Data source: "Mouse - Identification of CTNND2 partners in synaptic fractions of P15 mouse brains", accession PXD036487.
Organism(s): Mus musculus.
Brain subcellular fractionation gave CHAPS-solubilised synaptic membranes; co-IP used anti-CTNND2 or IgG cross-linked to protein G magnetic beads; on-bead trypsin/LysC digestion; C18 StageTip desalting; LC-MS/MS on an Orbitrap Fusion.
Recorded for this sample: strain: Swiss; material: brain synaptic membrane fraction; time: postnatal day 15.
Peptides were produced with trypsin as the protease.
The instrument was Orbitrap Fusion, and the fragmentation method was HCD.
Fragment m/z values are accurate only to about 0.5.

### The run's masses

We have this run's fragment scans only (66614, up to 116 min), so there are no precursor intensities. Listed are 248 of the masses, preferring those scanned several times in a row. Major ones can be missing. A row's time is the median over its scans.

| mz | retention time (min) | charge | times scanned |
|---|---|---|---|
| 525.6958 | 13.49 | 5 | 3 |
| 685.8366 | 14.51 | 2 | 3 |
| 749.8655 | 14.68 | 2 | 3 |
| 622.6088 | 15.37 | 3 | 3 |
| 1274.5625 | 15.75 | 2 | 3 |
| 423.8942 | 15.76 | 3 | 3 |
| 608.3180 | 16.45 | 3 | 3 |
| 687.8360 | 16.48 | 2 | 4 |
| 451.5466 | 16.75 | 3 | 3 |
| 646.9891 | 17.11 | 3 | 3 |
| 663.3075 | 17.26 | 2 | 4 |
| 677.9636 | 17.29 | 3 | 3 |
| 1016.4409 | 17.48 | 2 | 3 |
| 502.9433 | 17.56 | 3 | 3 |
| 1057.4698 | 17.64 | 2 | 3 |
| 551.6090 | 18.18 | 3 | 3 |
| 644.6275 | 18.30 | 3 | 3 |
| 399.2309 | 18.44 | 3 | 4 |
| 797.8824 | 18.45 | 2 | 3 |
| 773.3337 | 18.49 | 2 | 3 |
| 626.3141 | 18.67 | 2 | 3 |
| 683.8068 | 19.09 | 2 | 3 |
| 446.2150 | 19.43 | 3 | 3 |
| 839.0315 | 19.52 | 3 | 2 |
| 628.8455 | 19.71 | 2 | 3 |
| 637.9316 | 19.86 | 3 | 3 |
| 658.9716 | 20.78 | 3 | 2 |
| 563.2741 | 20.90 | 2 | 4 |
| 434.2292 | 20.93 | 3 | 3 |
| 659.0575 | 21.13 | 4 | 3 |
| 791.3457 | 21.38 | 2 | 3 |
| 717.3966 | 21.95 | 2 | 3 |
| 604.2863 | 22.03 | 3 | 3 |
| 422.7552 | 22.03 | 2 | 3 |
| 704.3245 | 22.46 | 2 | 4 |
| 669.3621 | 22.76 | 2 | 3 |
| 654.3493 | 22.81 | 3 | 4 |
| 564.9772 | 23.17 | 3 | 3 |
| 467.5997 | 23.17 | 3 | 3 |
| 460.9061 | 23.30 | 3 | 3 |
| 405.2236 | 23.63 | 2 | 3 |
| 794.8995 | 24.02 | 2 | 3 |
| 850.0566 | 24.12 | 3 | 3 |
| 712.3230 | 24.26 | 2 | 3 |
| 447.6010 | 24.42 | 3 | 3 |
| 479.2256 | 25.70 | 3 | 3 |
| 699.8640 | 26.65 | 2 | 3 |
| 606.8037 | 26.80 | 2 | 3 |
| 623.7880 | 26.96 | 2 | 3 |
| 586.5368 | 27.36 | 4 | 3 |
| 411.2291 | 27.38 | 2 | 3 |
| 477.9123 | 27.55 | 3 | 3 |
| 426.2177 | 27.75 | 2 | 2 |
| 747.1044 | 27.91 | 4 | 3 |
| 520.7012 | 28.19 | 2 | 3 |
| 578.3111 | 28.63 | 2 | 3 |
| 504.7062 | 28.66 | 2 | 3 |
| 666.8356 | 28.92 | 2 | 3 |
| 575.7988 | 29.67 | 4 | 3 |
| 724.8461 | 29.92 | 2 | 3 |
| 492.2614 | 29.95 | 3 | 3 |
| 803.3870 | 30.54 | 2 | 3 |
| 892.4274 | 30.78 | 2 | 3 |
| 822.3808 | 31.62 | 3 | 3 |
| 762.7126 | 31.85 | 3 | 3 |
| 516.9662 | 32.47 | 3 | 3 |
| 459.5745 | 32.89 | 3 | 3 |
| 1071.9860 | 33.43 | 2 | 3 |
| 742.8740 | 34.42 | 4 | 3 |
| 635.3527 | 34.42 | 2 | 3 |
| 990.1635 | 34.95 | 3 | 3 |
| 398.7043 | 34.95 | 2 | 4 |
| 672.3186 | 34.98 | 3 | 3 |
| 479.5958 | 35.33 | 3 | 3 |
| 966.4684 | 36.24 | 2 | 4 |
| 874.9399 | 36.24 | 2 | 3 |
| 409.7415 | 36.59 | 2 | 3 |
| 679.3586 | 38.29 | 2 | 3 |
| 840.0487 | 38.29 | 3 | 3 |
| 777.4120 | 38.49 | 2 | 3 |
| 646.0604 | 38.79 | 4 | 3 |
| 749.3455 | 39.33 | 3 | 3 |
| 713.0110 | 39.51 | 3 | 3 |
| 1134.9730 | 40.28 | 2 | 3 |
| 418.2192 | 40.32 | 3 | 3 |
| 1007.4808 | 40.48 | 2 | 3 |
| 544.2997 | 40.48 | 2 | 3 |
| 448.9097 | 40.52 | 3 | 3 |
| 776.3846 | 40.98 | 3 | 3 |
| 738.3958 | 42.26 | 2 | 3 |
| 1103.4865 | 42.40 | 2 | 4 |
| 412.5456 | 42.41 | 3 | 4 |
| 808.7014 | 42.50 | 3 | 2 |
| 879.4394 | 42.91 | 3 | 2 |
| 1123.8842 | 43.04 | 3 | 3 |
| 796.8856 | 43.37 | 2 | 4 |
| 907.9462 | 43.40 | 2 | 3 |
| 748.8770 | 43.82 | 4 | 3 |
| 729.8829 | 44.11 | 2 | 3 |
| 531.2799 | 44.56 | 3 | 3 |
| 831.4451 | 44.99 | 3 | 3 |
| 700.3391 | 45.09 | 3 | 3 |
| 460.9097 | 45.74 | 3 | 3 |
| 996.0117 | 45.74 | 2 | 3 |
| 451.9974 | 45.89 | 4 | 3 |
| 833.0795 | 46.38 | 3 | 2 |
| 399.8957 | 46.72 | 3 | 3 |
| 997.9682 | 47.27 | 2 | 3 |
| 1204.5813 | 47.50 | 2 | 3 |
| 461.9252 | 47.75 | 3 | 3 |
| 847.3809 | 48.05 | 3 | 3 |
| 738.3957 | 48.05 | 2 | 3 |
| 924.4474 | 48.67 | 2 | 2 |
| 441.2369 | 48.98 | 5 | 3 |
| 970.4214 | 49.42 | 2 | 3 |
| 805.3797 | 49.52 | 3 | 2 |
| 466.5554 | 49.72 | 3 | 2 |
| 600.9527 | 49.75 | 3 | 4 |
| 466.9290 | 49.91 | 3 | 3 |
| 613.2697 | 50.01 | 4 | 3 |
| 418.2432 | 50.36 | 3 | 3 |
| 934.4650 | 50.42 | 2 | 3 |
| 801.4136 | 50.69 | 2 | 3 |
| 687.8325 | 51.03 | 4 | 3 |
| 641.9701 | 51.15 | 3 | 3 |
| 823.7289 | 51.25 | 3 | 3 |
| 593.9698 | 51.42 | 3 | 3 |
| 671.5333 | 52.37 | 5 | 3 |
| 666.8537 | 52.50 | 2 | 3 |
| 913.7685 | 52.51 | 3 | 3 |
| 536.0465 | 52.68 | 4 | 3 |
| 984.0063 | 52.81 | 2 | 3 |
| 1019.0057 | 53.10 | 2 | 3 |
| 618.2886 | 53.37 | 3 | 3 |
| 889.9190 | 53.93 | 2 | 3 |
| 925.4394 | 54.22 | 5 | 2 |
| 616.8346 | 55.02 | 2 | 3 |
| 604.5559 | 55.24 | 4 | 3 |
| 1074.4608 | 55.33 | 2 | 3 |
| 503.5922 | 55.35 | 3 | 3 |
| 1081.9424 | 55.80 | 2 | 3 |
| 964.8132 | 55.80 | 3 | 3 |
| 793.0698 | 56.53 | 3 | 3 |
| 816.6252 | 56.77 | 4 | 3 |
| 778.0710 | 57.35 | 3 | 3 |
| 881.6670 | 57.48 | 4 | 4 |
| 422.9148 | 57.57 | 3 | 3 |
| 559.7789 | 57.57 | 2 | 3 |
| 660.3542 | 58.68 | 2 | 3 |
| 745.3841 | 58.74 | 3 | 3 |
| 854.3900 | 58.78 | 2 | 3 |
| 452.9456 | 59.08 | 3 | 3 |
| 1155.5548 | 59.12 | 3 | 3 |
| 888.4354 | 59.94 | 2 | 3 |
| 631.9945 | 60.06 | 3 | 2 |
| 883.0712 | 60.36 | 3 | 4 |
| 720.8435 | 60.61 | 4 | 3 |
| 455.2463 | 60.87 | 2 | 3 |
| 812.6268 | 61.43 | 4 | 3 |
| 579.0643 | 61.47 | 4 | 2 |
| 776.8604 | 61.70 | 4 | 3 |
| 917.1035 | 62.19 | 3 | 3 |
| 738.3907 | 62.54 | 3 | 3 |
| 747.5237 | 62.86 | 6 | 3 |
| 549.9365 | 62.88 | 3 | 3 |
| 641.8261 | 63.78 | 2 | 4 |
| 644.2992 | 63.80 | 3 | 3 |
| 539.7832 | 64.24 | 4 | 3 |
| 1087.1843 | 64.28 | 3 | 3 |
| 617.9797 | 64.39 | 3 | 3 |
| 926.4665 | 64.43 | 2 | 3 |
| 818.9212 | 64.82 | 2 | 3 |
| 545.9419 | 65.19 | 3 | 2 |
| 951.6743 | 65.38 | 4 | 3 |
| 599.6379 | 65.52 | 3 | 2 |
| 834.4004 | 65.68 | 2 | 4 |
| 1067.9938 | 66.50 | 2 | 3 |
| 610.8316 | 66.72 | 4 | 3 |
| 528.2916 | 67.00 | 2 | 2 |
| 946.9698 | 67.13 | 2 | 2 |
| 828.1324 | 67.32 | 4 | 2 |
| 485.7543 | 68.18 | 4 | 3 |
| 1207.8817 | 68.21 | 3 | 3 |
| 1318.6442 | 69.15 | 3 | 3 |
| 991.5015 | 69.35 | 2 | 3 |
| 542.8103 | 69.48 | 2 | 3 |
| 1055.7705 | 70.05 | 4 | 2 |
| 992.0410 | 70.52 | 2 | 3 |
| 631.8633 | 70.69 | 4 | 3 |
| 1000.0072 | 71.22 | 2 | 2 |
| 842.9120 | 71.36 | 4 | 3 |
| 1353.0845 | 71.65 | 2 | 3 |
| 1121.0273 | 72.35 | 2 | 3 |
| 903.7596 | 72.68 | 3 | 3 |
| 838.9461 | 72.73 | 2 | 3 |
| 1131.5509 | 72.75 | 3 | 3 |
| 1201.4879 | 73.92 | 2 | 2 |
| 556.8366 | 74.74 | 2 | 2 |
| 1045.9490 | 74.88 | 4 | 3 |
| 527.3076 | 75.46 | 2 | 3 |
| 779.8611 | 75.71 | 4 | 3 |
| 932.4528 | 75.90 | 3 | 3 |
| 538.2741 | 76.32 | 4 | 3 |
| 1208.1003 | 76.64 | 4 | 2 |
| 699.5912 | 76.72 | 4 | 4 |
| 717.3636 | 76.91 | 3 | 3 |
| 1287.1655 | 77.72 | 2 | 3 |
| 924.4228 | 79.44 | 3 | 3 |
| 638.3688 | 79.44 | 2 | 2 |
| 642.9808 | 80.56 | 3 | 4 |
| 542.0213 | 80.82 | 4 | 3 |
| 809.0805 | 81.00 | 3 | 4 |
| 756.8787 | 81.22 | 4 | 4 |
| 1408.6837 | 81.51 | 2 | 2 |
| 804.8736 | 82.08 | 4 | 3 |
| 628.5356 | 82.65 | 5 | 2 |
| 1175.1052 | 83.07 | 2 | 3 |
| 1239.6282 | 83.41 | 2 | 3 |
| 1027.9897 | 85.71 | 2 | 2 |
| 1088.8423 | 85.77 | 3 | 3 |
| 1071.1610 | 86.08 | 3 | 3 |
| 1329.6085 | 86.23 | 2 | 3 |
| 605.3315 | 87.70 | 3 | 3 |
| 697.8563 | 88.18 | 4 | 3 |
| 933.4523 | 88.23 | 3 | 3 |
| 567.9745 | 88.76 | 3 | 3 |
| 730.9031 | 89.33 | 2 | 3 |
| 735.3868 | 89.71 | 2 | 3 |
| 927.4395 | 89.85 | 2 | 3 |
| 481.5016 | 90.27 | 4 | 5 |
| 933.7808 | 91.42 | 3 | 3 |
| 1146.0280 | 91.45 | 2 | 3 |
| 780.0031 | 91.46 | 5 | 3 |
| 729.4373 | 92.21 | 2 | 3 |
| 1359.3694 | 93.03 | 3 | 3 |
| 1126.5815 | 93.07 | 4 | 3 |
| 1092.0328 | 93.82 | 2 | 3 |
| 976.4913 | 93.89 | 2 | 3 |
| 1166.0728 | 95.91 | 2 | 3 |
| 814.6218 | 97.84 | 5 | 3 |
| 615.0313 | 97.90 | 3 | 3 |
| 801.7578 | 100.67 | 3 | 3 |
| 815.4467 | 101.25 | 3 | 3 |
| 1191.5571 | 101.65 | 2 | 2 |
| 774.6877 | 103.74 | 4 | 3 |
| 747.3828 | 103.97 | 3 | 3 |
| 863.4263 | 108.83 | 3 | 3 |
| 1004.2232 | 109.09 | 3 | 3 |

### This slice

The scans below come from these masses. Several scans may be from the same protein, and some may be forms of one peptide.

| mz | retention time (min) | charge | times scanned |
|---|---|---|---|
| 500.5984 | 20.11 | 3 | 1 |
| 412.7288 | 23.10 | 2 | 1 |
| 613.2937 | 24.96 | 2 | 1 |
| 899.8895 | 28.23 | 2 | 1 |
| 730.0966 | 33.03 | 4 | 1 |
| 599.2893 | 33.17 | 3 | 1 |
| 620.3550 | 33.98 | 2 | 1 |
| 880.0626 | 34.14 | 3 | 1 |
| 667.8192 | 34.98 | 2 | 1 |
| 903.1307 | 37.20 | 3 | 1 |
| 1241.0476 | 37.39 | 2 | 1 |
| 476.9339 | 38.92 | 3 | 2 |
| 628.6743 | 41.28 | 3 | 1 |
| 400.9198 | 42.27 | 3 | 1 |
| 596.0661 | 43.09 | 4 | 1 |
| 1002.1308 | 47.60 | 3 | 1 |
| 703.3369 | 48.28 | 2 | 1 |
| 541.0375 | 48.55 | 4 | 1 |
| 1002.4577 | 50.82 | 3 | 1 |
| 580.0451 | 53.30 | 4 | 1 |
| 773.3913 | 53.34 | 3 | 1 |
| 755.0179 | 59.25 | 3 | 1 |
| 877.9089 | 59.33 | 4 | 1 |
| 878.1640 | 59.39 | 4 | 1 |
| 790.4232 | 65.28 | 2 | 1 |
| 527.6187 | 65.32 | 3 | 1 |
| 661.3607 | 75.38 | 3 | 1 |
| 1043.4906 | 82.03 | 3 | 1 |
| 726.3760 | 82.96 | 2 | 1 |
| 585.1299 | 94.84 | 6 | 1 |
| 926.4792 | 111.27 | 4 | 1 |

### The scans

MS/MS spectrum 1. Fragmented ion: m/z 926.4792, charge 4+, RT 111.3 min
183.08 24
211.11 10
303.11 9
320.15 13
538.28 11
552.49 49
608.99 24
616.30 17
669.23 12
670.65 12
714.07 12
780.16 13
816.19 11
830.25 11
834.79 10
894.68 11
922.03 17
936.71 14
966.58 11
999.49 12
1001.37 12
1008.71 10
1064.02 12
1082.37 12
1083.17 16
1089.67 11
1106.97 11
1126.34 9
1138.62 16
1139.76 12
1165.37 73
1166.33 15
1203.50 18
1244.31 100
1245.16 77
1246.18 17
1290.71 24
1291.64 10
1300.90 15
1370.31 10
Interpreted peaks: 303.11 = y2 +QR, 616.30 = y5 +SPE, 936.71 = y16 2+, 1082.37 = y18 2+ +YE, 1244.31 = y21 2+ +PLL, 1300.90 = y22 2+ +L, 1165.37 = y30 3+, 211.11 = b2 +PI, 669.23 = b6, 966.58 = b9 +ALL, 552.49 = b10 2+ +H, 608.99 = b11 2+ +L, 714.07 = b13 2+ +PL, 538.28 = b5-NH3, 183.08 = a2, 1001.37 = y17 2+ or b17-NH3 2+, 922.03 = prec-H2O 4+
Best candidate: PITQDNALLHLPLLYEWLQNSLREGGDSPEQR
Conf.: strong, 90%
From: PDZ domain-containing protein 2 (Pdzd2, E9Q1M1)

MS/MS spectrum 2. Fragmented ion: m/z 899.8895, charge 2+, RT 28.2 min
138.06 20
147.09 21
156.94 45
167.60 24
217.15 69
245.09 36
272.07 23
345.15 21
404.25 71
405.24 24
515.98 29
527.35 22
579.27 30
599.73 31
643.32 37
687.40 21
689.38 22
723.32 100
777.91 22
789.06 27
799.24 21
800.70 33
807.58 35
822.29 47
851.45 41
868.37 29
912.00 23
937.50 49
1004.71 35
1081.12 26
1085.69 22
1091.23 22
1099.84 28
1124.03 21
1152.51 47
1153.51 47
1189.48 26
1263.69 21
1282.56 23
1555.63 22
Interpreted peaks: 147.09 = y1 +K, 579.27 = y5, 723.32 = y7 +GS, 822.29 = y8 +V, 937.50 = y9 +D, 1152.51 = y11 +SQ, 777.91 = y15 2+, 245.09 = b2 +ML, 345.15 = y3-H2O, 217.15 = a2
Best candidate: MLGSEESQDVGSSEESK
Conf.: strong, 90%
From: PDZ domain-containing protein 2 (Pdzd2, E9Q1M1)

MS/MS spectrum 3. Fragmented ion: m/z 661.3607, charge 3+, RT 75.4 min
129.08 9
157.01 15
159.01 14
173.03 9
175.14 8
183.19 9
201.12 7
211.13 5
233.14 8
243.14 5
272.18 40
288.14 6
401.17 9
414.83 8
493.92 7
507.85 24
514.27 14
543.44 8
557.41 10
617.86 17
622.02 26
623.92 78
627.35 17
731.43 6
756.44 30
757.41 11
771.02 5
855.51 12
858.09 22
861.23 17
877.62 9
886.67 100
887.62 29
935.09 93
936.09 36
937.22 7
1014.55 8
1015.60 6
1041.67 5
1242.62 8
Interpreted peaks: 175.14 = y1 +R, 272.18 = y2 +P, 401.17 = y3 +E, 201.12 = y3 2+, 514.27 = y4 +I, 627.35 = y5 +I, 756.44 = y6 +E, 855.51 = y7 +V, 1041.67 = y8 +W, 771.02 = y12 2+, 858.09 = y14 2+ +SS, 886.67 = y15 2+ +G, 935.09 = y16 2+ +P, 623.92 = y16 3+, 211.13 = b2 +IP, 877.62 = y15-H2O 2+, 183.19 = a2, 159.01 = immonium W, 757.41 = y6 iso1
Best candidate: IPGSSTRLEWVEIIEPR
Conf.: very strong, 99%
From: Rho GTPase-activating protein 39 (Arhgap39, P59281)

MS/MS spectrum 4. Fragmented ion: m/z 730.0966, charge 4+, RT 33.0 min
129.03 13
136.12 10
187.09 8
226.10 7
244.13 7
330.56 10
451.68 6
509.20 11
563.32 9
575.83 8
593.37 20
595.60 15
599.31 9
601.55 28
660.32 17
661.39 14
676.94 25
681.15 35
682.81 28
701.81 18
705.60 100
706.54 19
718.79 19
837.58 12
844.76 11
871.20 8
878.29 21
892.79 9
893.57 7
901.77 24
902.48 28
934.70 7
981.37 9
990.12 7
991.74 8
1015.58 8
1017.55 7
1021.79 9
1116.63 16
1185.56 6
Interpreted peaks: 563.32 = y5, 660.32 = y6 +P, 1017.55 = y9 +DNQ, 509.20 = y9 2+, 1185.56 = y11 +PA, 593.37 = y11 2+, 901.77 = y17 2+, 601.55 = y17 3+, 878.29 = y24 3+, 1015.58 = b9, 1116.63 = b10 +T, 902.48 = y8 or b8, 136.12 = immonium Y
Best candidate: VADREPSFLTPQGNGYPADNQPGGHHR
Conf.: strong, 90%
From: Rho GTPase-activating protein 39 (Arhgap39, P59281)

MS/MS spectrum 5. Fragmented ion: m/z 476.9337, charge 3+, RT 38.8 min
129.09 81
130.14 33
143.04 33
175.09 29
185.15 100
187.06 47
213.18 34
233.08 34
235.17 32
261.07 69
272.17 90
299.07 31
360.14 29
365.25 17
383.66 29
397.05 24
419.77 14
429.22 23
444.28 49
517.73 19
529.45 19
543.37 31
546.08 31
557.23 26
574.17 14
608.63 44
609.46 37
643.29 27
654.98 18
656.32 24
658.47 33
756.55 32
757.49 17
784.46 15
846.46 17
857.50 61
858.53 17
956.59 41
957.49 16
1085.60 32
Interpreted peaks: 175.09 = y1 +R, 272.17 = y2 +P, 529.45 = y4 +KE, 643.29 = y5 +N, 756.55 = y6 +L, 857.50 = y7 +T, 429.22 = y7 2+, 956.59 = y8 +V, 1085.60 = y9 +E, 543.37 = y9 2+, 608.63 = y10 2+ +M, 658.47 = y11 2+ +V, 213.18 = b2 +IV, 185.15 = a2, 757.49 = y6 iso1, 858.53 = y7 iso1, 957.49 = y8 iso1
Best candidate: IVMEVTLNKEPR
Conf.: very strong, 99%
From: PDZ domain-containing protein 2 (Pdzd2, E9Q1M1)

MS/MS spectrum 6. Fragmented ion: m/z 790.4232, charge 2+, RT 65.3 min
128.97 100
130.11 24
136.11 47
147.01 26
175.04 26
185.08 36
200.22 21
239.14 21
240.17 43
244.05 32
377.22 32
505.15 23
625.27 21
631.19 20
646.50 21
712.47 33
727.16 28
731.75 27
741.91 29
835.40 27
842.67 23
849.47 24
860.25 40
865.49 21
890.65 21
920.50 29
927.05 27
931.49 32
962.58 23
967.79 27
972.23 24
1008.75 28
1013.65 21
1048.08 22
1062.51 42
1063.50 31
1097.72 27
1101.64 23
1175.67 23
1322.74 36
Interpreted peaks: 147.01 = y1 +K, 505.15 = y4 +QTE, 860.25 = y7 +ELL, 931.49 = y8 +A, 1062.51 = y9 +M, 1175.67 = y10 +I, 1322.74 = y11 +F, 849.47 = b7, 962.58 = b8 +L, 128.97 = y1-H2O, 240.17 = b2-H2O, 631.19 = b5-H2O, 377.22 = y3 or a3, 1063.50 = y9 iso1
Best candidate: KEFIMAELLQTEK
Conf.: weak, 50%
Other candidates: KEFIMAELIQTEK [weak, 50%]
The I/L forms fit the peaks equally well.
From: Triple functional domain protein (Trio, Q0KL02) (or a close relative)

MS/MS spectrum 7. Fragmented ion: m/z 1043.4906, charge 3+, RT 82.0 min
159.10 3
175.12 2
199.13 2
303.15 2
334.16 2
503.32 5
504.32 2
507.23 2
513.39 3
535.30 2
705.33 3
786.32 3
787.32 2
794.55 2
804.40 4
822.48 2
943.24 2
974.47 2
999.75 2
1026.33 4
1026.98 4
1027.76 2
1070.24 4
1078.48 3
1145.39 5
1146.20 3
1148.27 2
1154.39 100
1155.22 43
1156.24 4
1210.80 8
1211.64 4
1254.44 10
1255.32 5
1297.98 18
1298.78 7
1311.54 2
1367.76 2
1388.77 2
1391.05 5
Interpreted peaks: 175.12 = y1 +R, 303.15 = y2 +Q, 503.32 = y4 +SL, 705.33 = y6 +SD, 974.47 = y9 +PGD, 1070.24 = y20 2+, 1154.39 = y22 2+ +PA, 1210.80 = y23 2+ +I, 1254.44 = y24 2+ +S, 1297.98 = y25 2+ +S, 1391.05 = y26 2+ +W, 535.30 = b5, 822.48 = b8 +SSI, 804.40 = b8-H2O, 507.23 = a5, 159.10 = immonium W, 504.32 = y4 iso1
Best candidate: GGSFWSSIPASPASRPSSFTFPGDSDSLQR
Conf.: strong, 90%
From: Triple functional domain protein (Trio, Q0KL02)

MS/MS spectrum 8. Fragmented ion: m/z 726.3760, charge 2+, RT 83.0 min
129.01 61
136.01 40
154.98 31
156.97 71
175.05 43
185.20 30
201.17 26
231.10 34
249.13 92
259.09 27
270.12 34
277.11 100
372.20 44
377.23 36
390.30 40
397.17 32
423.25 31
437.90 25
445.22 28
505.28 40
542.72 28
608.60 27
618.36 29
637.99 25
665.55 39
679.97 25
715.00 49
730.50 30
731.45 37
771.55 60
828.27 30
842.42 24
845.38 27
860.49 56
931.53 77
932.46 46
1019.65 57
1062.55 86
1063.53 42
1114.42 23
Interpreted peaks: 377.23 = y3 +TEK, 505.28 = y4 +Q, 618.36 = y5 +L, 731.45 = y6 +L, 860.49 = y7 +E, 931.53 = y8 +A, 1062.55 = y9 +M, 277.11 = b2 +EF, 390.30 = b3 +I, 842.42 = y7-H2O, 259.09 = b2-H2O, 372.20 = b3-H2O, 249.13 = a2, 932.46 = y8 iso1, 1063.53 = y9 iso1
Best candidate: EFIMAELLQTEK
Conf.: weak, 50%
Other candidates: EFIMAELIQTEK [weak, 50%]
The I/L forms fit the peaks equally well.
From: Triple functional domain protein (Trio, Q0KL02) (or a close relative)

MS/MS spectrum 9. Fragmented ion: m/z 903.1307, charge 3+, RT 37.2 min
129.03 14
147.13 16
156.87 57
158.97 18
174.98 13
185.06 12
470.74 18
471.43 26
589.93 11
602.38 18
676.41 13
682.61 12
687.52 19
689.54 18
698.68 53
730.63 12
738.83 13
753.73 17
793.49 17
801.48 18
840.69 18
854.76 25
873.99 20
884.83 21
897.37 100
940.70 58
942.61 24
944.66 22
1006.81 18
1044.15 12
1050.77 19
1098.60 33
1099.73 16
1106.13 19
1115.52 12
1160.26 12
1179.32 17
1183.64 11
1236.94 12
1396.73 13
Interpreted peaks: 147.13 = y1 +K, 602.38 = y6, 730.63 = y7 +K, 940.70 = y9 +PL, 1098.60 = y11 +GT, 698.68 = y14 2+ +PSL, 942.61 = y19 2+, 1006.81 = y20 2+ +K, 840.69 = y24 3+, 884.83 = b17 2+, 854.76 = b25 3+, 129.03 = y1-H2O, 689.54 = y14-H2O 2+, 897.37 = prec-H2O 3+, 1099.73 = y11 iso1
Best candidate: STYQESKEANSSPSLGTPLKSPSLAK
Conf.: strong, 90%
From: PDZ domain-containing protein 2 (Pdzd2, E9Q1M1)

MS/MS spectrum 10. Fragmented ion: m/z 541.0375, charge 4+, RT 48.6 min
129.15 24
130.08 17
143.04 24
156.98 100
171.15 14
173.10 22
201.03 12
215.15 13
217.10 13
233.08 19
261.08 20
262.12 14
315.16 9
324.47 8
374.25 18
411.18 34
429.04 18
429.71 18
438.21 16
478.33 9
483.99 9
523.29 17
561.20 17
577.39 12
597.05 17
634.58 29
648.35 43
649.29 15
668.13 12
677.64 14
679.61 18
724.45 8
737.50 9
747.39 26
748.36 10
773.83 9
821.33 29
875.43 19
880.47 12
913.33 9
Interpreted peaks: 561.20 = y6, 648.35 = y7 +S, 747.39 = y8 +V, 875.43 = y9 +Q, 523.29 = y11 2+ +GI, 773.83 = y16 2+, 677.64 = y20 3+, 261.08 = b2 +ME, 217.10 = y2-NH3, 233.08 = a2, 374.25 = b3 or y8 2+, 649.29 = y7 iso1, 748.36 = y8 iso1
Best candidate: MELLKESDGLGIQVSGGRGSK
Conf.: strong, 90%
From: PDZ domain-containing protein 2 (Pdzd2, E9Q1M1)

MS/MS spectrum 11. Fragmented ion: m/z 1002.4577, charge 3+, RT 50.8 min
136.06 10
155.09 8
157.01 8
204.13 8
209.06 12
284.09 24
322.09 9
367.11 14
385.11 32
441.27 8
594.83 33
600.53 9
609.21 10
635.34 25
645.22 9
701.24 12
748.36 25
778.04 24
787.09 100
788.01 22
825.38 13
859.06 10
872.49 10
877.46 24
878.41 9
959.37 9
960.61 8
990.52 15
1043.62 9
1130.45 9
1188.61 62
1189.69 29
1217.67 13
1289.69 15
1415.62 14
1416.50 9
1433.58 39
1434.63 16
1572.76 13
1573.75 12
Interpreted peaks: 635.34 = y6, 748.36 = y7 +L, 877.46 = y8 +E, 990.52 = y9 +L, 1188.61 = y11 +PT, 594.83 = y11 2+, 1289.69 = y12 +T, 1572.76 = y15 +PGE, 787.09 = y15 2+, 209.06 = b2 +AH, 322.09 = b3 +L, 701.24 = b6 +TYN(deam), 872.49 = b8 +GN, 959.37 = b9 +S, 1130.45 = b11 +GN, 1217.67 = b12 +S, 609.21 = b12 2+, 1433.58 = b14 +SE, 859.06 = b17 2+ +PGE, 778.04 = y15-H2O 2+, 1415.62 = b14-H2O, 136.06 = immonium Y, 878.41 = y8 iso1, 1189.69 = y11 iso1, 1416.50 = b14-H2O iso1, 1434.63 = b14 iso1, 1573.75 = y15 iso1
Best candidate: AHLTYN(deam)GNSGNSSEPGETPTLELGDQTSK
Conf.: strong, 90%
From: PDZ domain-containing protein 2 (Pdzd2, E9Q1M1)

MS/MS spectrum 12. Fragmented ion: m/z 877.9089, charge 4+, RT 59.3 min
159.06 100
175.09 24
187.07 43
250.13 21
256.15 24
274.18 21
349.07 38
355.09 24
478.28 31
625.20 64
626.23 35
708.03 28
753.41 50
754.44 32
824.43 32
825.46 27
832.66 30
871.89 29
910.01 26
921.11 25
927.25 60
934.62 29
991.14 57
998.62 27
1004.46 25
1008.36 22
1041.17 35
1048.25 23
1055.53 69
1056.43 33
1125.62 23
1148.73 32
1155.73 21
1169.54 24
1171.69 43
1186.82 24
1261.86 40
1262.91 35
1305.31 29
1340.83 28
Interpreted peaks: 175.09 = y1 +R, 349.07 = y3 +SS, 478.28 = y4 +E, 625.20 = y5 +F, 753.41 = y6 +Q, 824.43 = y7 +A, 927.25 = y8 +C, 998.62 = y9 +A, 1055.53 = y10 +G, 1148.73 = y21 2+, 1261.86 = y23 2+ +PE, 1305.31 = y24 2+ +S, 1340.83 = y25 2+ +A, 187.07 = b2 +SV, 274.18 = b3 +S, 256.15 = b3-H2O, 355.09 = b4-H2O, 159.06 = a2, 626.23 = y5 iso1, 754.44 = y6 iso1, 1056.43 = y10 iso1
Best candidate: SVSVQTNLASPEPHLHPSQSEDLGACAQFESSR
Conf.: strong, 90%
From: Rho GTPase-activating protein 39 (Arhgap39, P59281)

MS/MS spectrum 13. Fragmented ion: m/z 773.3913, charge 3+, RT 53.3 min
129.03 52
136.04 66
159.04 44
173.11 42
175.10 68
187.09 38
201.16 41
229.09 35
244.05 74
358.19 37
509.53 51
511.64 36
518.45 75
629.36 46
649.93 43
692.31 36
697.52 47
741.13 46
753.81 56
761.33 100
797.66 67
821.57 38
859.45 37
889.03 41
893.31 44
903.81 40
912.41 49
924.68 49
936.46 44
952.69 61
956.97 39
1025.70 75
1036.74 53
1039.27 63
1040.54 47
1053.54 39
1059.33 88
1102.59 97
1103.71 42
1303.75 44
Interpreted peaks: 175.10 = y1 +R, 518.45 = y4 +LMV, 761.33 = y6 +NE, 924.68 = y7 +Y, 1053.54 = y8 +E, 952.69 = y15 2+, 1059.33 = y18 2+ +GGV, 1102.59 = y19 2+ +S, 201.16 = b2 +LS, 1036.74 = b10, 697.52 = b13 2+ +VEE, 956.97 = b17 2+, 173.11 = a2, 136.04 = immonium Y
Best candidate: LSGGVHRLESVEEYNELMVR at M+1
Conf.: very strong, 99%
From: PDZ domain-containing protein 2 (Pdzd2, E9Q1M1)

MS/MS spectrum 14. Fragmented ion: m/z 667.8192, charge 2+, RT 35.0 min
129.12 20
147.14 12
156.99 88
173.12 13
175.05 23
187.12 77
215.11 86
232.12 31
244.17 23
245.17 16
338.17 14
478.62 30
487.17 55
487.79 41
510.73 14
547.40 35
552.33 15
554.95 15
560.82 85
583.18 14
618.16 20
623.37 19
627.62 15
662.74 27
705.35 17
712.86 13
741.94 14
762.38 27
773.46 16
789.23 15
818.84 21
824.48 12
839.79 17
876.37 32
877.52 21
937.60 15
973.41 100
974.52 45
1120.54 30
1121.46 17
Interpreted peaks: 175.05 = y1 +R, 232.12 = y2 +G, 547.40 = y5 +AED, 618.16 = y6 +A, 705.35 = y7 +S, 762.38 = y8 +G, 876.37 = y9 +N, 973.41 = y10 +P, 487.17 = y10 2+, 1120.54 = y11 +F, 560.82 = y11 2+, 215.11 = b2 +TI, 187.12 = a2, 877.52 = y9 iso1, 974.52 = y10 iso1, 1121.46 = y11 iso1
Best candidate: TIFPNGSAAEDGR
Conf.: very strong, 99%
From: PDZ domain-containing protein 2 (Pdzd2, E9Q1M1)

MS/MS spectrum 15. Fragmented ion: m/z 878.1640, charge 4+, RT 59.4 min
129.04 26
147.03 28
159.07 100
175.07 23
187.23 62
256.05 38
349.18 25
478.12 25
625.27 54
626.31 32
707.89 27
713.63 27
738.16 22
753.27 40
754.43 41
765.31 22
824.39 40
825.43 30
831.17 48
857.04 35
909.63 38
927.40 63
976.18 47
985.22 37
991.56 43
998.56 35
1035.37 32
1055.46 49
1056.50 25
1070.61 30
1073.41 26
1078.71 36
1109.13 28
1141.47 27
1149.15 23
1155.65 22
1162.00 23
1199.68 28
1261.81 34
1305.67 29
Interpreted peaks: 175.07 = y1 +R, 349.18 = y3 +SS, 478.12 = y4 +E, 625.27 = y5 +F, 753.27 = y6 +Q, 824.39 = y7 +A, 927.40 = y8 +C, 998.56 = y9 +A, 1055.46 = y10 +G, 1261.81 = y23 2+, 1141.47 = y32 3+, 1162.00 = b22-H2O 2+, 159.07 = a2, 187.23 = b2 or b4 2+, 1056.50 = y10 iso1
Best candidate: SVSVQTNLASPEPHLHPSQSEDLGACAQFESSR at M+1
Conf.: moderate, 80%
Other candidates: SVSVQTNLASPEPHLHPSQ(deam)SEDLGACAQFESSR [very weak, 5%]
A deamidated peptide is hard to tell from a heavier isotope of the unmodified one.
From: Rho GTPase-activating protein 39 (Arhgap39, P59281)

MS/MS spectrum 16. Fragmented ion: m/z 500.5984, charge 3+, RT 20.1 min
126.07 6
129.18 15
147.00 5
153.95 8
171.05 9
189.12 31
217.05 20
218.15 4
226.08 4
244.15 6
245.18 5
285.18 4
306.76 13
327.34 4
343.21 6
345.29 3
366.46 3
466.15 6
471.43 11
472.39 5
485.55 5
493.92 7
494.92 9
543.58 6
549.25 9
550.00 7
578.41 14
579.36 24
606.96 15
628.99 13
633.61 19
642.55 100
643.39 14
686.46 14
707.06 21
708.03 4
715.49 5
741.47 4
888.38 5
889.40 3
Interpreted peaks: 147.00 = y1 +K, 244.15 = y2 +P, 343.21 = y3 +V, 306.76 = y5 2+ +LR, 741.47 = y6 +E, 471.43 = y8 2+ +EA, 549.25 = y9 2+ +R, 606.96 = y10 2+ +D, 642.55 = y11 2+ +A, 707.06 = y12 2+ +E, 217.05 = b2 +SE, 888.38 = b8, 579.36 = b10 2+ +LR, 628.99 = b11 2+ +V, 129.18 = y1-H2O, 226.08 = y2-H2O, 633.61 = y11-H2O 2+, 189.12 = a2, 494.92 = prec-H2O 3+, 889.40 = b8 iso1
Best candidate: SEADREAELRVPK
Conf.: very strong, 99%
From: PDZ domain-containing protein 2 (Pdzd2, E9Q1M1)

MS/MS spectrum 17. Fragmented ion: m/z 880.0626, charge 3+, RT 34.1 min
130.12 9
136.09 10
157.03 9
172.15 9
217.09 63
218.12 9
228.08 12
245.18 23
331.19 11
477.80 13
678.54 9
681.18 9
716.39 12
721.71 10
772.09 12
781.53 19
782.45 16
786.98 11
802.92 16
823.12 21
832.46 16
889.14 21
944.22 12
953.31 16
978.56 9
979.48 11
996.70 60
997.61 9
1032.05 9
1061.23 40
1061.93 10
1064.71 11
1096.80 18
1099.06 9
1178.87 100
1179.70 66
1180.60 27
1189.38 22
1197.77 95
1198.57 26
Interpreted peaks: 331.19 = y3 +SPK, 889.14 = y17 2+, 953.31 = y18 2+ +Q, 996.70 = y19 2+ +S, 1061.23 = y20 2+ +E, 1197.77 = y23 2+ +GSE, 245.18 = b2 +ML, 130.12 = y1-NH3, 716.39 = b7-H2O, 217.09 = a2
Best candidate: MLGSEESQDVGSSEESKGNNLESPK
Conf.: strong, 90%
From: PDZ domain-containing protein 2 (Pdzd2, E9Q1M1)

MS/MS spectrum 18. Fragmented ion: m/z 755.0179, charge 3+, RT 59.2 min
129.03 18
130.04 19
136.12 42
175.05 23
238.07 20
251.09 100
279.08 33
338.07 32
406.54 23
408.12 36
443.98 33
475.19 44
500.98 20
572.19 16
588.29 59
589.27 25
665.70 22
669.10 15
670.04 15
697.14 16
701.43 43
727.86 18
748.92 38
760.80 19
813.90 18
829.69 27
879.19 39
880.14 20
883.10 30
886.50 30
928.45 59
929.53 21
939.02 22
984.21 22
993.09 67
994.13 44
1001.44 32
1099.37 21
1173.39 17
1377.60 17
Interpreted peaks: 175.05 = y1 +R, 338.07 = y2 +Y, 475.19 = y3 +H, 238.07 = y3 2+, 588.29 = y4 +L, 701.43 = y5 +L, 886.50 = y7 +GQ, 443.98 = y7 2+, 1001.44 = y8 +D, 879.19 = y14 2+, 928.45 = y15 2+ +V, 993.09 = y16 2+ +E, 279.08 = b2 +DY, 408.12 = b3 +E, 1377.60 = b11, 697.14 = b17 3+, 1173.39 = b9-H2O, 251.09 = a2, 748.92 = prec-H2O 3+, 136.12 = immonium Y, 589.27 = y4 iso1
Best candidate: DYEVYRDYSADGQLLHYR
Conf.: very strong, 99%
From: Rho GTPase-activating protein 39 (Arhgap39, P59281)

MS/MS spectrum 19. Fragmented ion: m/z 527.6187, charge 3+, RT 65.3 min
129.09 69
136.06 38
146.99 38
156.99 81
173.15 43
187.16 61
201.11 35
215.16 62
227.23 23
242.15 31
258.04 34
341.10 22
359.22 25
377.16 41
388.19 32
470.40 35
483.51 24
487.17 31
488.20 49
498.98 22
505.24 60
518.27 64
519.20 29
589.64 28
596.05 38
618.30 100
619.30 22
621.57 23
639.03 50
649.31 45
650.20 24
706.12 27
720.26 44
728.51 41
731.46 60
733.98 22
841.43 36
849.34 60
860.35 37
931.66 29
Interpreted peaks: 146.99 = y1 +K, 377.16 = y3 +TE, 505.24 = y4 +Q, 618.30 = y5 +L, 731.46 = y6 +L, 860.35 = y7 +E, 931.66 = y8 +A, 258.04 = b2 +KE, 518.27 = b4 +FI, 649.31 = b5 +M, 720.26 = b6 +A, 849.34 = b7 +E, 129.09 = y1-H2O, 359.22 = y3-H2O, 388.19 = b3-NH3, 519.20 = b4 iso1, 619.30 = y5 iso1, 650.20 = b5 iso1
Best candidate: KEFIMAELLQTEK at M+1
Conf.: weak, 50%
Other candidates: KEFIMAELIQTEK at M+1 [weak, 50%]
The I/L forms fit the peaks equally well.
From: Triple functional domain protein (Trio, Q0KL02) (or a close relative)

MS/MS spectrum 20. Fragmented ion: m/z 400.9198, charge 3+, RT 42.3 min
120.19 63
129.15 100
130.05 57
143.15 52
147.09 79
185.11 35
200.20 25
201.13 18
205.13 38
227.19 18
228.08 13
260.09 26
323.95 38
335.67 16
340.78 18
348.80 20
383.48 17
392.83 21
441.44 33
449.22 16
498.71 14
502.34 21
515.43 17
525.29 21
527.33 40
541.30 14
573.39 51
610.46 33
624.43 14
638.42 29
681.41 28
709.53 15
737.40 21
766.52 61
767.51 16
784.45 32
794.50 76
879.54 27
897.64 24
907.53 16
Interpreted peaks: 147.09 = y1 +K, 260.09 = y2 +I, 541.30 = y5 +PAI, 784.45 = y7 +SR, 392.83 = y7 2+, 897.64 = y8 +I, 449.22 = y8 2+, 498.71 = y9 2+ +V, 527.33 = y10 2+ +G, 205.13 = b2 +FG, 129.15 = y1-H2O, 879.54 = y8-H2O, 120.19 = immonium F
Best candidate: FGVISRPAIIK
Conf.: very strong, 99%
From: PDZ domain-containing protein 2 (Pdzd2, E9Q1M1)

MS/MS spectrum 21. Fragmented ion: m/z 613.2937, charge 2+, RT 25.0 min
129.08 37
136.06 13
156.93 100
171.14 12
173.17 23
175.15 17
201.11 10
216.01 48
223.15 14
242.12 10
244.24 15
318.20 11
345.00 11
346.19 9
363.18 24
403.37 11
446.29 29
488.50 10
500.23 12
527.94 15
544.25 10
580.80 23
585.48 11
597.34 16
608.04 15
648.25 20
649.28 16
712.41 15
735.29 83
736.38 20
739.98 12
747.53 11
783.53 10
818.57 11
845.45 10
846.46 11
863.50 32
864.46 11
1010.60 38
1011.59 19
Interpreted peaks: 175.15 = y1 +R, 446.29 = y4 +SLA, 735.29 = y7 +SSD, 863.50 = y8 +Q, 1010.60 = y9 +F, 216.01 = b2 +TN, 363.18 = b3 +F, 156.93 = y1-H2O, 544.25 = y5-NH3, 845.45 = y8-H2O, 846.46 = y8-NH3, 345.00 = b3-H2O, 648.25 = y6 or b6-NH3, 736.38 = y7 iso1, 864.46 = y8 iso1, 1011.59 = y9 iso1
Best candidate: TNFQSSDSLAR
Conf.: very strong, 99%
From: PDZ domain-containing protein 2 (Pdzd2, E9Q1M1)

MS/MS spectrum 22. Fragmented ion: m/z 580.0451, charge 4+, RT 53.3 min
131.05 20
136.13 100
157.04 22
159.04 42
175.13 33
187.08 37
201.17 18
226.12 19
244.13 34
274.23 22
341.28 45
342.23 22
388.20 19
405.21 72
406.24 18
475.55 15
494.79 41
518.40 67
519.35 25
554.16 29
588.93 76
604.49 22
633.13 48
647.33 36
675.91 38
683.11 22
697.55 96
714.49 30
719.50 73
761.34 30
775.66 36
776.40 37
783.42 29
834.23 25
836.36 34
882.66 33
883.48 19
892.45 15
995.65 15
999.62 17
Interpreted peaks: 175.13 = y1 +R, 274.23 = y2 +V, 405.21 = y3 +M, 518.40 = y4 +L, 647.33 = y5 +E, 761.34 = y6 +N, 201.17 = b2 +LS, 475.55 = b9 2+, 633.13 = b12 2+ +SVE, 697.55 = b13 2+ +E, 836.36 = b15 2+ +YN, 157.04 = y1-H2O, 388.20 = y3-NH3, 136.13 = immonium Y, 406.24 = y3 iso1, 519.35 = y4 iso1
Best candidate: LSGGVHRLESVEEYNELMVR
Conf.: very strong, 99%
From: PDZ domain-containing protein 2 (Pdzd2, E9Q1M1)

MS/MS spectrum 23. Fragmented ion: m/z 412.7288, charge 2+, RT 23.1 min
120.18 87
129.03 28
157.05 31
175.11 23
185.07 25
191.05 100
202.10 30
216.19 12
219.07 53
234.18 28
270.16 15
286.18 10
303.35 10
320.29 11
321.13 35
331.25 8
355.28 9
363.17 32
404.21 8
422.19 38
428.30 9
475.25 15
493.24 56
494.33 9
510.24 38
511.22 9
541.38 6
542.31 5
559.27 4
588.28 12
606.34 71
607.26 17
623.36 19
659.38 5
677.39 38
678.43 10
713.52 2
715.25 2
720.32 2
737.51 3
Interpreted peaks: 234.18 = y2 +SK, 321.13 = y3 +S, 422.19 = y4 +T, 493.24 = y5 +A, 606.34 = y6 +L, 677.39 = y7 +A, 219.07 = b2 +FA, 129.03 = y1-H2O, 216.19 = y2-H2O, 475.25 = y5-H2O, 588.28 = y6-H2O, 659.38 = y7-H2O, 191.05 = a2, 494.33 = y5 iso1, 607.26 = y6 iso1
Best candidate: FALATSSK
Conf.: very strong, 99%
From: PDZ domain-containing protein 2 (Pdzd2, E9Q1M1)

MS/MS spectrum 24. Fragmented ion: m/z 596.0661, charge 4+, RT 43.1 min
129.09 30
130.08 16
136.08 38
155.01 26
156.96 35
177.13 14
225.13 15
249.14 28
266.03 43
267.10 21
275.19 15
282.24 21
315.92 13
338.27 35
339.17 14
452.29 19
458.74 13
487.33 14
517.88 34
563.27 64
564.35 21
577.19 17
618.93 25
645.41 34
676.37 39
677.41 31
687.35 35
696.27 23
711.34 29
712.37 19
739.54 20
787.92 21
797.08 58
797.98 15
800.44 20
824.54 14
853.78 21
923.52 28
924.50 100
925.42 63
Interpreted peaks: 275.19 = y2 +KK, 487.33 = y4 +IV, 645.41 = y11 2+, 696.27 = y12 2+ +T, 739.54 = y13 2+ +S, 797.08 = y14 2+ +D, 853.78 = y15 2+ +L, 225.13 = b2 +HS, 338.27 = b3 +L, 563.27 = b5 +PQ, 282.24 = b5 2+, 676.37 = b6 +L, 129.09 = y1-H2O, 136.08 = immonium Y, 564.35 = b5 iso1
Best candidate: HSLPQLLDSTGTSQEYHIVKK
Conf.: very strong, 99%
From: PDZ domain-containing protein 2 (Pdzd2, E9Q1M1)

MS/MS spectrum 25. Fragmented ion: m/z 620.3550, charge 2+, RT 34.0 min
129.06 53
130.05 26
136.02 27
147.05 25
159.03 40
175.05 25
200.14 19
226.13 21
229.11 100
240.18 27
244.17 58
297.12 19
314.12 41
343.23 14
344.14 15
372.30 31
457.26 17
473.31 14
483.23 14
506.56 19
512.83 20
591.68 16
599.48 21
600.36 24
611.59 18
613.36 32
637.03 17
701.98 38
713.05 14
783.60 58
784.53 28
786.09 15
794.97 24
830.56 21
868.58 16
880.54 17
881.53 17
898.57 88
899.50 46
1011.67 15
Interpreted peaks: 147.05 = y1 +K, 244.17 = y2 +P, 372.30 = y3 +K, 613.36 = y5 +LQ, 783.60 = y7 +GL, 898.57 = y8 +D, 1011.67 = y9 +L, 506.56 = y9 2+, 229.11 = b3 +GGN, 457.26 = b5 +LD, 868.58 = b9, 129.06 = y1-H2O, 226.13 = y2-H2O, 483.23 = y4-NH3, 880.54 = y8-H2O, 881.53 = y8-NH3, 611.59 = prec-H2O 2+, 784.53 = y7 iso1, 899.50 = y8 iso1
Best candidate: GGNLDGLLQKPK
Conf.: very strong, 99%
From: PDZ domain-containing protein 2 (Pdzd2, E9Q1M1)

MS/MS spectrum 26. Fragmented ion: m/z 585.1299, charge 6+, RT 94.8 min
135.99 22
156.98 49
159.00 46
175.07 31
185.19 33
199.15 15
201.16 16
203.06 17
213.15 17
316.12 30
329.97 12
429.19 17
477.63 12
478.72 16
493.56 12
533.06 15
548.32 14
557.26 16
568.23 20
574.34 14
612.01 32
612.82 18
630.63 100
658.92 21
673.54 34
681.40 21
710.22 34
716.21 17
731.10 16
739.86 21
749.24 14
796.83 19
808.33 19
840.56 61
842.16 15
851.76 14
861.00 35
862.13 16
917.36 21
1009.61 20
Interpreted peaks: no assignments
Best candidate: unassigned

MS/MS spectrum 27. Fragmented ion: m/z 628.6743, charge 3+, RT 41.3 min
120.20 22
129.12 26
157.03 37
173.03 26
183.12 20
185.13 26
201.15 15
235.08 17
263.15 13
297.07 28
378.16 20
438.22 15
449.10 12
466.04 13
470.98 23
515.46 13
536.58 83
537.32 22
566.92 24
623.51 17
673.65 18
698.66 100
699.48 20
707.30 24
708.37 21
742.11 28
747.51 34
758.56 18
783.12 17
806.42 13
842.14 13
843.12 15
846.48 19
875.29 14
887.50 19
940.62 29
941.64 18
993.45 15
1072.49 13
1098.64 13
Against scan 9, this peptide measures about 823.37 Da lighter. Shared peaks include scan 9's y9, y11 and y14 2+.
Interpreted peaks: 515.46 = y5, 940.62 = y9, 470.98 = y9 2+, 1098.64 = y11 +GT, 698.66 = y14 2+ +PSL, 466.04 = y14 3+, 742.11 = y15 2+ +S, 129.12 = y1-H2O, 183.12 = b2-H2O, 297.07 = b3-H2O, 173.03 = a2, 201.15 = b2 or y2-NH3, 941.64 = y9 iso1
Best candidate: EANSSPSLGTPLKSPSLAK
Conf.: strong, 90%
From: PDZ domain-containing protein 2 (Pdzd2, E9Q1M1)

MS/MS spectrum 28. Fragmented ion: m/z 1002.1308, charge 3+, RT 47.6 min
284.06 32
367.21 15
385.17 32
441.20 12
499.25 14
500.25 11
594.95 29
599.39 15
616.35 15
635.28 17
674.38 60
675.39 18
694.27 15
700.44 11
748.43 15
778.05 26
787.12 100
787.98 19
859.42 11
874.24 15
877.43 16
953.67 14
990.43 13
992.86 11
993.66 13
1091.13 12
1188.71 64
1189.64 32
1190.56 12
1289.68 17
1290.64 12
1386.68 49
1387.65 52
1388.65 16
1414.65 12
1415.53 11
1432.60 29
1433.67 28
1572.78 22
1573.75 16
Compared with scan 11, this peptide measures about 0.98 Da lighter. Shared peaks include that scan's y7, y8, y9, y11, y11 2+, y12, y15 and y15 2+.
Interpreted peaks: 635.28 = y6, 748.43 = y7 +L, 877.43 = y8 +E, 990.43 = y9 +L, 1188.71 = y11 +PT, 594.95 = y11 2+, 1289.68 = y12 +T, 1572.78 = y15 +PGE, 787.12 = y15 2+, 700.44 = b6, 1432.60 = b14, 859.42 = y8-H2O, 778.05 = y15-H2O 2+, 1414.65 = b14-H2O, 1189.64 = y11 iso1, 1290.64 = y12 iso1, 1415.53 = b14-H2O iso1, 1433.67 = b14 iso1, 1573.75 = y15 iso1
Best candidate: AHLTYNGNSGNSSEPGETPTLELGDQTSK
Conf.: strong, 90%
From: PDZ domain-containing protein 2 (Pdzd2, E9Q1M1)

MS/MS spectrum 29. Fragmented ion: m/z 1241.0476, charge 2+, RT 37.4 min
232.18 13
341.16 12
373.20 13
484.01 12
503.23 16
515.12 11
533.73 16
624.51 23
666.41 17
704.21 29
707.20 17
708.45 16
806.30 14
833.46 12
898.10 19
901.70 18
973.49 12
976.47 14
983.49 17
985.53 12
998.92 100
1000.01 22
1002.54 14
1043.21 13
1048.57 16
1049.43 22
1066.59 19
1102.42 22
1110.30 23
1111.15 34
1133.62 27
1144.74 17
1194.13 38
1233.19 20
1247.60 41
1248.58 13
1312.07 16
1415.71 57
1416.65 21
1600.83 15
Interpreted peaks: 232.18 = y2 +GR, 503.23 = y5 +ASL, 704.21 = y8 +GGS, 833.46 = y9 +E, 1133.62 = y12 +GQD, 1247.60 = y14 +GG, 624.51 = y14 2+, 1415.71 = y16 +PA, 708.45 = y16 2+, 1600.83 = y19 +GGA, 707.20 = b7, 1066.59 = b12, 341.16 = b4-H2O, 1048.57 = b12-H2O, 1049.43 = b12-NH3, 1248.58 = y14 iso1, 1416.65 = y16 iso1
Best candidate: SSSPSFNSSGGAPAGGGQDEGGSASLGR
Conf.: strong, 90%
From: PDZ domain-containing protein 2 (Pdzd2, E9Q1M1)

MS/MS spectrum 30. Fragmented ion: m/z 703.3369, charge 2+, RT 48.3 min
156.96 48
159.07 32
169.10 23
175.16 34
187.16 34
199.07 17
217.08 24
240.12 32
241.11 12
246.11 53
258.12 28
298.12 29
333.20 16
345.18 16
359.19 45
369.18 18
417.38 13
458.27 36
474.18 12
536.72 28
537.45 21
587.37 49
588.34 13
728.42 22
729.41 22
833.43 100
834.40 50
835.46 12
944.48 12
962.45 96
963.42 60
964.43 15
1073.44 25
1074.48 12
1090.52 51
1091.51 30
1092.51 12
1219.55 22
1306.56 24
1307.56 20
Interpreted peaks: 175.16 = y1 +R, 246.11 = y2 +A, 359.19 = y3 +I, 458.27 = y4 +V, 587.37 = y5 +E, 833.43 = y7 +MD, 417.38 = y7 2+, 962.45 = y8 +E, 1090.52 = y9 +Q, 1219.55 = y10 +E, 1306.56 = y11 +S, 187.16 = b2 +VS, 944.48 = y8-H2O, 1073.44 = y9-NH3, 536.72 = y9-H2O 2+, 169.10 = b2-H2O, 298.12 = b3-H2O, 159.07 = a2, 588.34 = y5 iso1, 834.40 = y7 iso1, 963.42 = y8 iso1, 1074.48 = y9-NH3 iso1, 1091.51 = y9 iso1, 1307.56 = y11 iso1
Best candidate: VSEQEMDEVIAR
Conf.: very strong, 99%
From: PDZ domain-containing protein 2 (Pdzd2, E9Q1M1)

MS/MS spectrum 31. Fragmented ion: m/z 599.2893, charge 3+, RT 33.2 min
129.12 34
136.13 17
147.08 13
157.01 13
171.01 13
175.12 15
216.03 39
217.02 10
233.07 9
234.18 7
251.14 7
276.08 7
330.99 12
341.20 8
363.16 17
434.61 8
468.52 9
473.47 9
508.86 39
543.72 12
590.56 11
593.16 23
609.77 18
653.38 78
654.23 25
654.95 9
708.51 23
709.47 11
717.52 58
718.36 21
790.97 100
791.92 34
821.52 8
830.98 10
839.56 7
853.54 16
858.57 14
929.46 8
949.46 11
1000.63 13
Compared with scan 21, this peptide measures about 570.27 Da heavier. Shared peaks include that scan's b2, b3 and y1.
Interpreted peaks: 175.12 = y1 +R, 330.99 = y3 +VG, 929.46 = y8, 508.86 = y9 2+ +S, 609.77 = y11 2+ +SD, 653.38 = y12 2+ +S, 717.52 = y13 2+ +Q, 790.97 = y14 2+ +F, 216.03 = b2 +TN, 363.16 = b3 +F, 434.61 = b8 2+, 157.01 = y1-H2O, 708.51 = y13-H2O 2+
Best candidate: TNFQSSDSLAREEVGR
Conf.: very strong, 99%
From: PDZ domain-containing protein 2 (Pdzd2, E9Q1M1)

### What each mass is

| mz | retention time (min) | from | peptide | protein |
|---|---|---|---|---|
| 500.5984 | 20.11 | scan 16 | SEADREAELRVPK | Pdzd2 |
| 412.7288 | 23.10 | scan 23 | FALATSSK | Pdzd2 |
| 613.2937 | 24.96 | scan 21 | TNFQSSDSLAR | Pdzd2 |
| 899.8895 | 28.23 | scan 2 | MLGSEESQDVGSSEESK | Pdzd2 |
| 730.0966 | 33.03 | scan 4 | VADREPSFLTPQGNGYPADNQPGGHHR | Arhgap39 |
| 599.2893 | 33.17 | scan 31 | TNFQSSDSLAREEVGR | Pdzd2 |
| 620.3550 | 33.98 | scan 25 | GGNLDGLLQKPK | Pdzd2 |
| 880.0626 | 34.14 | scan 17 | MLGSEESQDVGSSEESKGNNLESPK | Pdzd2 |
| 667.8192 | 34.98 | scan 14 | TIFPNGSAAEDGR | Pdzd2 |
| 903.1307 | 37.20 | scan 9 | STYQESKEANSSPSLGTPLKSPSLAK | Pdzd2 |
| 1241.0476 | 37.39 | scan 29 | SSSPSFNSSGGAPAGGGQDEGGSASLGR | Pdzd2 |
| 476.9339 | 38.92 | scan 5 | IVMEVTLNKEPR | Pdzd2 |
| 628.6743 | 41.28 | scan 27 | EANSSPSLGTPLKSPSLAK | Pdzd2 |
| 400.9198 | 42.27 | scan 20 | FGVISRPAIIK | Pdzd2 |
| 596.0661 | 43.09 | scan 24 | HSLPQLLDSTGTSQEYHIVKK | Pdzd2 |
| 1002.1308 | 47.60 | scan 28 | AHLTYNGNSGNSSEPGETPTLELGDQTSK | Pdzd2 |
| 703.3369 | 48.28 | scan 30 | VSEQEMDEVIAR | Pdzd2 |
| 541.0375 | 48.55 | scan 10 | MELLKESDGLGIQVSGGRGSK | Pdzd2 |
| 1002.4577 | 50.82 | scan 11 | AHLTYN(deam)GNSGNSSEPGETPTLELGDQTSK | Pdzd2 |
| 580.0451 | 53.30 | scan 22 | LSGGVHRLESVEEYNELMVR | Pdzd2 |
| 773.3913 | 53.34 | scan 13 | LSGGVHRLESVEEYNELMVR at M+1 | Pdzd2 |
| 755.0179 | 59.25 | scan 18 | DYEVYRDYSADGQLLHYR | Arhgap39 |
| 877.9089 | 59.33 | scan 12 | SVSVQTNLASPEPHLHPSQSEDLGACAQFESSR | Arhgap39 |
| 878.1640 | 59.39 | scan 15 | SVSVQTNLASPEPHLHPSQSEDLGACAQFESSR at M+1 (uncertain) | Arhgap39 |
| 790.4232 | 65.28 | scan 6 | KEFIMAELLQTEK (I or L uncertain) | Trio (or a close relative) |
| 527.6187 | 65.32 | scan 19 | KEFIMAELLQTEK at M+1 (I or L uncertain) | Trio (or a close relative) |
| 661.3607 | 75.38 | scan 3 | IPGSSTRLEWVEIIEPR | Arhgap39 |
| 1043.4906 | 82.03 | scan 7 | GGSFWSSIPASPASRPSSFTFPGDSDSLQR | Trio |
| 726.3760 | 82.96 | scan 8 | EFIMAELLQTEK (I or L uncertain) | Trio (or a close relative) |
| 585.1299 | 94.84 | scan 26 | no label | - |
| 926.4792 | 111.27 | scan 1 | PITQDNALLHLPLLYEWLQNSLREGGDSPEQR | Pdzd2 |

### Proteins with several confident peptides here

- Scans 1, 2, 5, 9, 10, 11, 13, 14, 16, 17, 20, 21, 22, 23, 24, 25, 27, 28, 29, 30 and 31: 19 peptides of PDZ domain-containing protein 2 (Pdzd2, E9Q1M1). These scans cover residues 2-33, 183-211, 219-229, 284-296, 316-331, 335-355, 471-495, 507-526, 544-564, 620-632, 692-719, 728-739, 821-858, 1006-1013 and 1731-1742 of its 2796 residues.
- Scans 3, 4, 12, 15 and 18: 4 peptides of Rho GTPase-activating protein 39 (Arhgap39, P59281). These scans cover residues 21-37, 178-195, 213-239 and 628-660 of its 1107 residues.
- Scans 6, 7, 8 and 19: 3 peptides of Triple functional domain protein (Trio, Q0KL02). These scans cover residues 1293-1305 and 2486-2515 of its 3102 residues. 2 of the peptides could also come from a close relative.